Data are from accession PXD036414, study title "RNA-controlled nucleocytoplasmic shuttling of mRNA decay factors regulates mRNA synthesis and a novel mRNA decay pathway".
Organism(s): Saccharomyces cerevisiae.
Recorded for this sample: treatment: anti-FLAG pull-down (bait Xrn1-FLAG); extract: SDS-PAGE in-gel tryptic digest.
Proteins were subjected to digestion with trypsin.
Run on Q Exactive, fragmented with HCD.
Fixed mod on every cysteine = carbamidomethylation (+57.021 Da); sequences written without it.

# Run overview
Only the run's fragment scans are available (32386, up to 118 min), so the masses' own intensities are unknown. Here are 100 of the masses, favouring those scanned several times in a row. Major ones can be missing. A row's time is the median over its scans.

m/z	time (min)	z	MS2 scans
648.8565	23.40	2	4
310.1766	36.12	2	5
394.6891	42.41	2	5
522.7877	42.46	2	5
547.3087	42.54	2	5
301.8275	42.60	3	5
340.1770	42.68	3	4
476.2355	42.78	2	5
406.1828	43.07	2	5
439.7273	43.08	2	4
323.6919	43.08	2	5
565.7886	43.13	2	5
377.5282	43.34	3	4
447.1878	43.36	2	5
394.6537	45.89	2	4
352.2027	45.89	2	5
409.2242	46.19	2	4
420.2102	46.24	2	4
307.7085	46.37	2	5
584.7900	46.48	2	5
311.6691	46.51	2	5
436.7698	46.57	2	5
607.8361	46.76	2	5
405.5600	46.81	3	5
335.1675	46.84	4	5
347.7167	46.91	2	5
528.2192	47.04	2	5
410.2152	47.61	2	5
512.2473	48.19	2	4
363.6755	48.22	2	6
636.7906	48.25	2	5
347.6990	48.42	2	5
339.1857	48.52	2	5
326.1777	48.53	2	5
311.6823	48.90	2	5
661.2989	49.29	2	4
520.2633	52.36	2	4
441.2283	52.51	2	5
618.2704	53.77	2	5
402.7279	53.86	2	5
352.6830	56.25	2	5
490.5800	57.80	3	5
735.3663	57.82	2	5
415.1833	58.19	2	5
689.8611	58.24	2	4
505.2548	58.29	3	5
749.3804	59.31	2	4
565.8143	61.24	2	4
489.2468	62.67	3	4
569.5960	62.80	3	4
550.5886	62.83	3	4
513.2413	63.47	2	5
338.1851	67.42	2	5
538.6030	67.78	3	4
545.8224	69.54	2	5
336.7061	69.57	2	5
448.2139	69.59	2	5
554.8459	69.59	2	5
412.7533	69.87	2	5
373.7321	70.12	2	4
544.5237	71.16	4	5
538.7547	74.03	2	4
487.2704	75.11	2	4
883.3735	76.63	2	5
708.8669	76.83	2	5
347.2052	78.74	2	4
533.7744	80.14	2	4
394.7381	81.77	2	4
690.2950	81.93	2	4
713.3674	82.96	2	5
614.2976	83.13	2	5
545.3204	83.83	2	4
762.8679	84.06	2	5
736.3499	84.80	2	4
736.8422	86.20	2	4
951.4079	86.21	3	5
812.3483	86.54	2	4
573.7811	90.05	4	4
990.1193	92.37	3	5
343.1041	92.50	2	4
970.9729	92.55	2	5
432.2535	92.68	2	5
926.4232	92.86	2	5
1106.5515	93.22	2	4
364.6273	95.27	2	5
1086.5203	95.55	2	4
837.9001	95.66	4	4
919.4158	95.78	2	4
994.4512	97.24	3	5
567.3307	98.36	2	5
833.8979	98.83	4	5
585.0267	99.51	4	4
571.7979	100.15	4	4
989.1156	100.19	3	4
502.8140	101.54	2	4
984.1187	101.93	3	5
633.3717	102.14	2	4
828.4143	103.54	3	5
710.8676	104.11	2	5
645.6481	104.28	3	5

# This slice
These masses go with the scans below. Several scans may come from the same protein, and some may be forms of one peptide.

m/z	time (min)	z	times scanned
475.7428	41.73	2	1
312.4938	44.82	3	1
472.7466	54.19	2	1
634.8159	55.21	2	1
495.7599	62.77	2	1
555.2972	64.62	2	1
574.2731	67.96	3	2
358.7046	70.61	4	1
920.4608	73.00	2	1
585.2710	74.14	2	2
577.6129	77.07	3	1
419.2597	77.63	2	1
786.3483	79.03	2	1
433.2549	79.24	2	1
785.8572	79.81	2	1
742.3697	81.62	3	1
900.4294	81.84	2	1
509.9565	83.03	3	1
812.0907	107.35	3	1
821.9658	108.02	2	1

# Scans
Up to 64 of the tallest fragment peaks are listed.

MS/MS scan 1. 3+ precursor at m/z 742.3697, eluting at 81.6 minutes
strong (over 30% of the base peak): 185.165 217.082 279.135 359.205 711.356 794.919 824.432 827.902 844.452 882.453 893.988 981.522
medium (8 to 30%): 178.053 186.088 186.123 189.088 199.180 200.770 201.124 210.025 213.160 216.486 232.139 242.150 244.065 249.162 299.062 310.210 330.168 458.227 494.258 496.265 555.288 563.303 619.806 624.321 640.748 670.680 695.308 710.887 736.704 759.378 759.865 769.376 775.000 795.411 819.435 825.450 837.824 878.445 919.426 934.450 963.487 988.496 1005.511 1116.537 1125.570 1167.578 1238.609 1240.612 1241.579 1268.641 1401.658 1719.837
Fragment matches:
- y3, 359.21
- y4, 496.27
- y5, 624.32
- y6, 711.36
- y7, 824.43
- y8^2, 494.26
- y9, 1116.54
- y13^2, 759.38
- y14^2, 827.90
- b2, 217.08
- b3, 330.17
- b4, 458.23
- b7, 795.41
- b10^2, 555.29
- b11, 1238.61
- b11^2, 619.81
- b12, 1401.66
- b9-H2O, 963.49
- a2, 189.09
- p-NH3^3, 736.70
Call: SELQIHSSVQEYISQHPSR
ID confidence: very strong
From: Eukaryotic translation initiation factor 2A (YGR054W, P53235)

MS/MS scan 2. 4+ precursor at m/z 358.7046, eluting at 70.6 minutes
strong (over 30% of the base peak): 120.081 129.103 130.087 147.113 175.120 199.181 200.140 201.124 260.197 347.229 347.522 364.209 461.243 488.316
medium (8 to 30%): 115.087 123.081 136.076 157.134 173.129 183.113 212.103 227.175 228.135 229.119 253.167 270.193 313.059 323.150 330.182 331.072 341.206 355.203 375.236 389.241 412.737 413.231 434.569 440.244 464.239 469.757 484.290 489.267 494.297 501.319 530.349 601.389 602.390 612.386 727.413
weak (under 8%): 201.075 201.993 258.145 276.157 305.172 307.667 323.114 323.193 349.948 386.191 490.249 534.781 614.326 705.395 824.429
Fragment matches:
- y1, 147.11
- y2, 260.20
- y3, 347.23
- y4, 494.30
- y6, 705.40
- y11^3, 440.24
- b2, 270.19
- b4, 484.29
- b5, 612.39
- b6, 727.41
- b6^2, 364.21
- b7^2, 412.74
- b8^2, 469.76
- y1-H2O, 129.10
- y1-NH3, 130.09
- b2-NH3, 253.17
- b6-H2O^2, 355.20
- b8-NH3^2, 461.24
- b9-NH3^2, 534.78
- internal SI-CO, 173.13
- internal SI-H2O, 183.11
- internal SI, 201.12
- internal PN, 212.10
- immonium F, 120.08
Call: IRVDKDPNFSIK
ID confidence: very strong
From: DnaJ homolog 1, mitochondrial (MDJ1, P35191)

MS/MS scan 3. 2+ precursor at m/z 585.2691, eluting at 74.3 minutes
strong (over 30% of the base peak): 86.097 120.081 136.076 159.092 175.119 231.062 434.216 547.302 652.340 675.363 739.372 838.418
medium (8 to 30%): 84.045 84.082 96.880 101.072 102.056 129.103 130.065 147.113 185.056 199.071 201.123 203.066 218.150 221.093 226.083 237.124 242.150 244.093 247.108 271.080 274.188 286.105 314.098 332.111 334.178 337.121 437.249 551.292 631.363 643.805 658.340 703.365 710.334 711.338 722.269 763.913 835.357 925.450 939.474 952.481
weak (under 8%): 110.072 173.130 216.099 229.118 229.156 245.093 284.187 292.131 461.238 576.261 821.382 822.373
Fragment matches:
- y1, 175.12
- y2, 274.19
- y3, 434.22
- y4, 547.30
- y5, 675.36
- y6, 838.42
- y7, 939.47
- b2, 231.06
- b3, 332.11
- y5-NH3, 658.34
- y7-H2O^2, 461.24
- b3-H2O, 314.10
- a2, 203.07
- p-H2O^2, 576.26
- internal QL, 242.15
- internal YQ, 292.13
- immonium Q-NH3, 84.05
- immonium L/I, 86.10
- immonium Q, 101.07
- immonium Y, 136.08
Call: DDTYQLCVR
ID confidence: very strong
From: 26S proteasome regulatory subunit RPN3 (RPN3, P40016)

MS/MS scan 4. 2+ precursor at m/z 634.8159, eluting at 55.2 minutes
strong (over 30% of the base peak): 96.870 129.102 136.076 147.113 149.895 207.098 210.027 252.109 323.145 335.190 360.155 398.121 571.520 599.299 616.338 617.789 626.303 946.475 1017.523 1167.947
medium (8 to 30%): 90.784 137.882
Fragment matches:
- y1, 147.11
- y8, 946.48
- y9, 1017.52
- b2, 252.11
- b3, 323.15
- y1-H2O, 129.10
- p-NH3^2, 626.30
Call: NHASINEENLK
ID confidence: moderate
From: Putative zinc metalloproteinase YIL108W (YIL108W, P40483), if the peptide is right

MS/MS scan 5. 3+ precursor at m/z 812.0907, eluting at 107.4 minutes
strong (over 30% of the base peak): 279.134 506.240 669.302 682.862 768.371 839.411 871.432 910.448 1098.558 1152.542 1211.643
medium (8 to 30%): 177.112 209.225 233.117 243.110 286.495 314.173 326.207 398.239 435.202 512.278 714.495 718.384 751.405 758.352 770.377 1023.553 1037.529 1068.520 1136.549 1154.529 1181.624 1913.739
Fragment matches:
- y3, 435.20
- y4, 506.24
- y5, 669.30
- y6, 768.37
- y7, 839.41
- y8, 910.45
- y10, 1152.54
- y12^2, 682.86
- b9, 770.38
- b12, 1068.52
- b13, 1181.62
- internal NQ, 243.11
- internal AEL, 314.17
- internal ANLV, 398.24
Call: GTPGLSGAELANLVNQAAVYACQK via the M+2 peak
ID confidence: strong
From: Mitochondrial inner membrane i-AAA protease supercomplex subunit YME1 (YME1, P32795)

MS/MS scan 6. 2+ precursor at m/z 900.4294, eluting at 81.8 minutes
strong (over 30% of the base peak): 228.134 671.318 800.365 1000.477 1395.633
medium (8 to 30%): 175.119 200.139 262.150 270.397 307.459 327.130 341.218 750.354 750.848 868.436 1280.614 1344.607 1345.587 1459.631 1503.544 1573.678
Fragment matches:
- y1, 175.12
- y2, 262.15
- y5, 671.32
- y11, 1344.61
- y12, 1459.63
- b2, 228.13
- b3, 341.22
- b7, 800.37
- b9, 1000.48
- y11-CH4SO, 1280.61
- y12-CH4SO, 1395.63
- a2, 200.14
Call: LNLDSEQTVEYM[+15.9949]VSR
ID confidence: very strong
From: 26S proteasome regulatory subunit RPN3 (RPN3, P40016)

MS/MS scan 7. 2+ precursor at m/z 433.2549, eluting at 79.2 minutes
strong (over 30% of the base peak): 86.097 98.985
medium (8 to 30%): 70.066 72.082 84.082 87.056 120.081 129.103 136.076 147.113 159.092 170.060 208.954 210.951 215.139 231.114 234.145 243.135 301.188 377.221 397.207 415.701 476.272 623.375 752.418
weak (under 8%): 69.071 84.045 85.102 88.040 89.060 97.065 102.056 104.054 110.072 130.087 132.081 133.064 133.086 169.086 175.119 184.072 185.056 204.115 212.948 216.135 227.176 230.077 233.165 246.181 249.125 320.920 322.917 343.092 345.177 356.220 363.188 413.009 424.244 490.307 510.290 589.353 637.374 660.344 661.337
Fragment matches:
- y1, 147.11
- y2, 234.15
- y3, 397.21
- y4, 510.29
- y5, 623.38
- y6, 752.42
- b2, 243.14
- b3, 356.22
- y1-H2O, 129.10
- y1-NH3, 130.09
- y2-H2O, 216.14
- a2, 215.14
- p-H2O^2, 424.24
- immonium E-H2O, 84.05
- immonium K-NH3, 84.08
- immonium L/I, 86.10
- immonium E, 102.06
- immonium Y, 136.08
Call: IELLYSK
ID confidence: very strong
From: FACT complex subunit SPT16 (SPT16, P32558)

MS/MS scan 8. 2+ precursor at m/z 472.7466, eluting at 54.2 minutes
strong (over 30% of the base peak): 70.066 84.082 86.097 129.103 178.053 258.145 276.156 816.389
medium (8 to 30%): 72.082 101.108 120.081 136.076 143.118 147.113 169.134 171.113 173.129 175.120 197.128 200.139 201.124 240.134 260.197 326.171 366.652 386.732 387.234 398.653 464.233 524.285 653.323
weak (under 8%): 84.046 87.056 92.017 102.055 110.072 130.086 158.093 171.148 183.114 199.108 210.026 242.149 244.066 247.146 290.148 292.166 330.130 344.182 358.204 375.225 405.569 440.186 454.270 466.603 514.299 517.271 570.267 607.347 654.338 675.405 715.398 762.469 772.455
Fragment matches:
- y1, 175.12
- y4, 524.29
- y5, 653.32
- y6, 816.39
- b2, 292.17
- y1-NH3, 158.09
- a1, 101.11
- p-NH3^2, 464.23
- immonium V, 72.08
- immonium E-H2O, 84.05
- immonium K-NH3, 84.08
- immonium E, 102.06
- immonium Y, 136.08
Call: KYESYVR
ID confidence: strong
From: FACT complex subunit SPT16 (SPT16, P32558)

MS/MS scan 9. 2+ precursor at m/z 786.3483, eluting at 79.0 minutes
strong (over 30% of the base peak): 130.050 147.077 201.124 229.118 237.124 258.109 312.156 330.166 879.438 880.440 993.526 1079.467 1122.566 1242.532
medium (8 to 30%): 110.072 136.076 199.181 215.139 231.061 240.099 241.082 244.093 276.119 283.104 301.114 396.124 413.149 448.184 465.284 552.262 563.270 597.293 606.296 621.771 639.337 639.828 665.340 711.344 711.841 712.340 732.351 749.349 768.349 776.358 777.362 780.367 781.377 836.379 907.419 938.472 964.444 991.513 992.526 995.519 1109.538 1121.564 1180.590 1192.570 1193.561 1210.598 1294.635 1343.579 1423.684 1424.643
Fragment matches:
- y5, 563.27
- y6, 749.35
- y7, 836.38
- y8, 907.42
- y9, 964.44
- y10, 1079.47
- y11, 1242.53
- y11^2, 621.77
- y12, 1343.58
- b2, 229.12
- b3, 330.17
- b3-H2O, 312.16
- a2, 201.12
- internal N[+0.9840]GA, 244.09
- immonium Y, 136.08
Call: DITYN[+0.9840]GASWEEGTK
ID confidence: very strong
From: Glycine--tRNA ligase 1, mitochondrial (GRS1, P38088)

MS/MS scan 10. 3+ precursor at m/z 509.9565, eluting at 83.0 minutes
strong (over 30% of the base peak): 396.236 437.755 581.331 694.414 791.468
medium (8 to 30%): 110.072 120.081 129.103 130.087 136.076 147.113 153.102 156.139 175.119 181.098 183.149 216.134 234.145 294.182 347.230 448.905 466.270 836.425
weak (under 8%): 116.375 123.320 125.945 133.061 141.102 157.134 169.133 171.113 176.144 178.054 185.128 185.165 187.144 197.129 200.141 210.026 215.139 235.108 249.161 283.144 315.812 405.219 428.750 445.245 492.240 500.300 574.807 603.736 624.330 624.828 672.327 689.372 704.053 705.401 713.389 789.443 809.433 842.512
Fragment matches: nothing assigned
Call: no peptide assigned

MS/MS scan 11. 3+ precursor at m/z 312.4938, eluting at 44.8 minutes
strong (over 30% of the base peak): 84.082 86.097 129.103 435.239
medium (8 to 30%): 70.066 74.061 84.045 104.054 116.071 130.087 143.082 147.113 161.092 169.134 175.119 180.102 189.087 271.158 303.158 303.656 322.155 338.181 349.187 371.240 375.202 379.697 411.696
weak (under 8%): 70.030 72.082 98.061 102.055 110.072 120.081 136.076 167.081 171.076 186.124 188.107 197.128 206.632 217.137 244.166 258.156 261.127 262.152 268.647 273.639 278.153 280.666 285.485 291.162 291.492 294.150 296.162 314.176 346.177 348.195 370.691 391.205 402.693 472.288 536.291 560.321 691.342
Fragment matches:
- y1, 147.11
- y1^2, 74.06
- y2, 278.15
- y3, 375.20
- y3^2, 188.11
- y5, 560.32
- y5^2, 280.67
- y6^2, 338.18
- y7^2, 411.70
- b2, 261.13
- y1-H2O, 129.10
- y1-NH3, 130.09
- y7-CH4SO^2, 379.70
- b2-CH4SO, 197.13
- p-CH4SO^3, 291.16
- immonium P, 70.07
- immonium K-NH3, 84.08
- immonium L/I, 86.10
- immonium M, 104.05
Call: LM[+15.9949]N[+0.9840]GKPMK
ID confidence: very strong
From: Plasma membrane ATPase 1 (PMA1, P05030)

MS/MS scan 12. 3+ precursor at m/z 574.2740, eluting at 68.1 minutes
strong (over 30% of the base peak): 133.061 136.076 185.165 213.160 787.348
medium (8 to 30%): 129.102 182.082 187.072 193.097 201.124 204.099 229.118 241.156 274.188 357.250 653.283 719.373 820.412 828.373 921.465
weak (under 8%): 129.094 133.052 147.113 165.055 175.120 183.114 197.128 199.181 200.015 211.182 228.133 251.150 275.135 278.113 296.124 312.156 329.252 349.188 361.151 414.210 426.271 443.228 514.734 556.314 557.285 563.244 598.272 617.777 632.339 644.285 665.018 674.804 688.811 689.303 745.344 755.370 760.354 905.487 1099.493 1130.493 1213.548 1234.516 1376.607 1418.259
Fragment matches: nothing assigned
Call: not identified

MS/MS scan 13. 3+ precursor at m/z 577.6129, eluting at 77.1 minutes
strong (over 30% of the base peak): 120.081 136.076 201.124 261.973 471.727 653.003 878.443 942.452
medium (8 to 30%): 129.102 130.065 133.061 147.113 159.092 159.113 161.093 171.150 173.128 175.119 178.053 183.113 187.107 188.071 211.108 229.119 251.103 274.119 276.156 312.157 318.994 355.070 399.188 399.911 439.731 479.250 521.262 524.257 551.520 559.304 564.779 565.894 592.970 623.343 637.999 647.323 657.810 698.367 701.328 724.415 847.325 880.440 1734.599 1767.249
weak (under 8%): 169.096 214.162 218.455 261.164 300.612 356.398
Fragment matches:
- y1, 175.12
- y6, 698.37
- y8, 942.45
- y8^2, 471.73
- y9^2, 521.26
- y10^2, 564.78
- y11^2, 657.81
- y12^2, 701.33
- b2, 229.12
- y8-CH4SO^2, 439.73
- b2-H2O, 211.11
- b3-H2O, 312.16
- b4-H2O, 399.19
- a2, 201.12
- immonium W, 159.09
Call: EVTSWSVPM[+15.9949]HSAIDR
ID confidence: very strong
From: Coatomer subunit beta' (SEC27, P41811)

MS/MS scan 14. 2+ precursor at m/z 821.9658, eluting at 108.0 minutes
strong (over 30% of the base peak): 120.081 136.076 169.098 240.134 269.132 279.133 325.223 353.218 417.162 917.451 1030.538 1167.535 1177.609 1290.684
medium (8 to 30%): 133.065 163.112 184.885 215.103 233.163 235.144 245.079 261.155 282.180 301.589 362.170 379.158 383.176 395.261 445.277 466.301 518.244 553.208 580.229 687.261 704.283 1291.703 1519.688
Fragment matches:
- y3, 261.16
- y5, 445.28
- y9, 917.45
- y10, 1030.54
- y11, 1177.61
- y12, 1290.68
- b2, 169.10
- b3, 240.13
- b4, 353.22
- b5, 466.30
- a4, 325.22
- internal DE, 245.08
- internal PAI, 282.18
- immonium F, 120.08
Call: APAIIFIDELDAIGGK
ID confidence: strong
From: Mitochondrial inner membrane i-AAA protease supercomplex subunit YME1 (YME1, P32795)

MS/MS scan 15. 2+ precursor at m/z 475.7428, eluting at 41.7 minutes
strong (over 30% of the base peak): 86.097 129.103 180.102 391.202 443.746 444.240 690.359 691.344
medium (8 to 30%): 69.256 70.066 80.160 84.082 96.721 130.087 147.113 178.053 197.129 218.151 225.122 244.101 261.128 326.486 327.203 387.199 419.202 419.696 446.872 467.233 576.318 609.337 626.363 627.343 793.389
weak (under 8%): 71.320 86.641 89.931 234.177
Against scan 11, this peptide measures about 15.01 Da heavier. Recurring here: that scan's b2 and y1. Shifted by that mass, divided by the ion's charge: scan 11's y7^2 to 419.20.
Fragment matches:
- y1, 147.11
- y3, 391.20
- y5, 576.32
- y6, 690.36
- y7^2, 419.20
- b2, 261.13
- y1-H2O, 129.10
- y1-NH3, 130.09
- y3-CH4SO, 327.20
- y6-CH4SO, 626.36
- b2-CH4SO, 197.13
- p-CH4SO^2, 443.75
- p-NH3^2, 467.23
- immonium P, 70.07
- immonium K-NH3, 84.08
- immonium L/I, 86.10
Call: LM[+15.9949]NGKPM[+15.9949]K
ID confidence: very strong
From: Plasma membrane ATPase 1 (PMA1, P05030)

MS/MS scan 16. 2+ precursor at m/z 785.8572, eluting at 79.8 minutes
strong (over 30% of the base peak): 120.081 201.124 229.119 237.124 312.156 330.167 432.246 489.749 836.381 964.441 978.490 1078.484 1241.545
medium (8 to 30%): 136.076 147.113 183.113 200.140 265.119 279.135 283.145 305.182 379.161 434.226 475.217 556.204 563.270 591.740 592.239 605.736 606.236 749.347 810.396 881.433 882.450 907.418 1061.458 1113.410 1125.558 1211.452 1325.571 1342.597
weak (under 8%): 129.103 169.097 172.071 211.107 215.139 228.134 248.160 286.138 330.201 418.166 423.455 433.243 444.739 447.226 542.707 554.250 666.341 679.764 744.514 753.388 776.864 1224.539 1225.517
Compared with scan 9, the neutral mass is about 0.98 Da lighter. Recurring here: that scan's b2, b3, y5, y6, y7, y8 and y9. Moved by the same mass: scan 9's y10 to 1078.48, y11 to 1241.55, y12 to 1342.60.
Fragment matches:
- y1, 147.11
- y2, 248.16
- y3, 305.18
- y4, 434.23
- y5, 563.27
- y6, 749.35
- y7, 836.38
- y8, 907.42
- y9, 964.44
- y10, 1078.48
- y11, 1241.55
- y12, 1342.60
- b2, 229.12
- b3, 330.17
- y1-H2O, 129.10
- y10-NH3, 1061.46
- y12-NH3, 1325.57
- b2-H2O, 211.11
- b3-H2O, 312.16
- b4-H2O, 475.22
- a2, 201.12
- internal NG, 172.07
- internal IT, 215.14
- internal TY-CO, 237.12
- internal TY, 265.12
- internal TYN, 379.16
- immonium Y, 136.08
Call: DITYNGASWEEGTK
ID confidence: very strong
From: Glycine--tRNA ligase 1, mitochondrial (GRS1, P38088)

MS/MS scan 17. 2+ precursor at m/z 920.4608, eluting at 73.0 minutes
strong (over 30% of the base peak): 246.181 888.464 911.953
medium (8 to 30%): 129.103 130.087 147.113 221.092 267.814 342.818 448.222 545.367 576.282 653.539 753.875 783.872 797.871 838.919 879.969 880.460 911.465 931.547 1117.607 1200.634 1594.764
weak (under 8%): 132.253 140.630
Fragment matches:
- y1, 147.11
- y2, 246.18
- y5, 545.37
- y8, 931.55
- y10, 1117.61
- y13^2, 753.88
- y15^2, 838.92
- b2, 221.09
- b4, 448.22
- b5, 576.28
- b14, 1594.76
- b14^2, 797.87
- y1-H2O, 129.10
- y1-NH3, 130.09
- p-CH4SO^2, 888.46
- p-H2O^2, 911.47
- p-NH3^2, 911.95
Call: YGLNQM[+15.9949]ADEKESLVVK
ID confidence: very strong
From: Plasma membrane ATPase 1 (PMA1, P05030)

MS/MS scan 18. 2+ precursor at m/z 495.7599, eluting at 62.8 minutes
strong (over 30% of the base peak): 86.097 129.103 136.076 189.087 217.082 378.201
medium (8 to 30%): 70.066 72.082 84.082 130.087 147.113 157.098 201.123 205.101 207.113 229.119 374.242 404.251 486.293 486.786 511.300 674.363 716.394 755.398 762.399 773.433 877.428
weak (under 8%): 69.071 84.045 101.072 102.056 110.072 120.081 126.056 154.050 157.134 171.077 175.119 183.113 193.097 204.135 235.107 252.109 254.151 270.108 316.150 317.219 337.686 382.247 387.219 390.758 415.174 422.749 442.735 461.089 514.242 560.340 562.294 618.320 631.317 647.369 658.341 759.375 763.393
Fragment matches:
- y1, 147.11
- y2, 204.14
- y3, 317.22
- y4, 404.25
- y6, 560.34
- y7, 647.37
- y8, 762.40
- y9, 877.43
- b2, 229.12
- y1-H2O, 129.10
- y1-NH3, 130.09
- y5-NH3, 486.29
- a2, 201.12
- a3, 316.15
- immonium V, 72.08
- immonium K-NH3, 84.08
- immonium L/I, 86.10
Call: IDDSGVSIGK
ID confidence: very strong
From: Glycine--tRNA ligase 1, mitochondrial (GRS1, P38088)

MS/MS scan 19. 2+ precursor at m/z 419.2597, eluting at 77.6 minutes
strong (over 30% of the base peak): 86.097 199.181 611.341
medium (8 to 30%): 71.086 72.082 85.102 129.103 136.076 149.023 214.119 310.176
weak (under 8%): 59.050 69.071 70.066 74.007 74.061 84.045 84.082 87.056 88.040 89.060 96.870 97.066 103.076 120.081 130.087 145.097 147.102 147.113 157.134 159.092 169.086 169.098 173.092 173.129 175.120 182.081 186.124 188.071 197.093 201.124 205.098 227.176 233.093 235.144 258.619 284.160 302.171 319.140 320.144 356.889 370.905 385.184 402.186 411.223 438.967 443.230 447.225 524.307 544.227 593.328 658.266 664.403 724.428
Fragment matches:
- y1, 147.11
- y2, 310.18
- y3, 411.22
- y4, 524.31
- y5, 611.34
- y6, 724.43
- b2, 227.18
- y1-H2O, 129.10
- y1-NH3, 130.09
- y5-H2O, 593.33
- a2, 199.18
- internal IS-CO, 173.13
- internal IS, 201.12
- internal SLT-H2O, 284.16
- internal SLT, 302.17
- immonium T, 74.06
- immonium K-NH3, 84.08
- immonium L/I, 86.10
- immonium Y, 136.08
Call: IISLTYK
ID confidence: very strong
From: 26S proteasome regulatory subunit RPN3 (RPN3, P40016)

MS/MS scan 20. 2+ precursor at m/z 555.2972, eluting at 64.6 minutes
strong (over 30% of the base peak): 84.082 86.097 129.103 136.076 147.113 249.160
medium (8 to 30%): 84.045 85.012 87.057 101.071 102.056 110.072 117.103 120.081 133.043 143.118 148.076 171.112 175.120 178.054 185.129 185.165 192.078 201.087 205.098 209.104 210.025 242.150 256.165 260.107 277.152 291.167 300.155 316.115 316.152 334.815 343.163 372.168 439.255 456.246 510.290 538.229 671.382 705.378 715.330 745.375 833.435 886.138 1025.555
Fragment matches:
- y1, 147.11
- y3, 291.17
- y7, 705.38
- y8, 833.44
- b2, 277.15
- y1-H2O, 129.10
- a2, 249.16
- immonium E-H2O, 84.05
- immonium K-NH3, 84.08
- immonium L/I, 86.10
- immonium Q, 101.07
- immonium E, 102.06
- immonium Y, 136.08
Call: YLQETAISGK
ID confidence: weak
From: DNA-directed RNA polymerase III subunit RPC3 (RPC82, P32349), if the peptide is right

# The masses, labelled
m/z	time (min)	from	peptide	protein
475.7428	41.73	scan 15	LM[+15.9949]NGKPM[+15.9949]K	PMA1
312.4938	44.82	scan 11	LM[+15.9949]N[+0.9840]GKPMK	PMA1
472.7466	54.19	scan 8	KYESYVR	SPT16
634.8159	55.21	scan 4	NHASINEENLK (uncertain)	YIL108W, if the peptide is right
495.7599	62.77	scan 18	IDDSGVSIGK	GRS1
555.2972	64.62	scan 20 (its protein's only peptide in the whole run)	YLQETAISGK (uncertain)	RPC82, if the peptide is right (rests on one peptide)
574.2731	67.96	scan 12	unassigned	-
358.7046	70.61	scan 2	IRVDKDPNFSIK	MDJ1
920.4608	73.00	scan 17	YGLNQM[+15.9949]ADEKESLVVK	PMA1
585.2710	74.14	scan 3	DDTYQLCVR	RPN3
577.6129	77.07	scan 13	EVTSWSVPM[+15.9949]HSAIDR	SEC27
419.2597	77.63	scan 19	IISLTYK	RPN3
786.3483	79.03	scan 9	DITYN[+0.9840]GASWEEGTK	GRS1
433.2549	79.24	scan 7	IELLYSK	SPT16
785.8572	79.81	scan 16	DITYNGASWEEGTK	GRS1
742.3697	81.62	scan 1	SELQIHSSVQEYISQHPSR	YGR054W
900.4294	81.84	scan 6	LNLDSEQTVEYM[+15.9949]VSR	RPN3
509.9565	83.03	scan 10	unassigned	-
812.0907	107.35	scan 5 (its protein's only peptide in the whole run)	GTPGLSGAELANLVNQAAVYACQK via the M+2 peak	YME1 (rests on one peptide)
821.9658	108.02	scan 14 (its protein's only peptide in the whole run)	APAIIFIDELDAIGGK	YME1 (rests on one peptide)

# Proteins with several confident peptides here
- Scans 3, 6 and 19: 3 peptides of 26S proteasome regulatory subunit RPN3 (RPN3, P40016). These scans cover residues 374-382, 394-400 and 411-425 of its 523 residues.
- Scans 5 and 14: 2 peptides of Mitochondrial inner membrane i-AAA protease supercomplex subunit YME1 (YME1, P32795). These scans cover residues 373-388 and 478-501 of its 747 residues.
- Scans 7 and 8: 2 peptides of FACT complex subunit SPT16 (SPT16, P32558). These scans cover residues 15-21 and 534-540 of its 1035 residues.
- Scans 9, 16 and 18: 2 peptides of Glycine--tRNA ligase 1, mitochondrial (GRS1, P38088). These scans cover residues 602-611 and 661-674 of its 690 residues.
- Scans 11, 15 and 17: 2 peptides of Plasma membrane ATPase 1 (PMA1, P05030). These scans cover residues 100-115 and 885-892 of its 918 residues.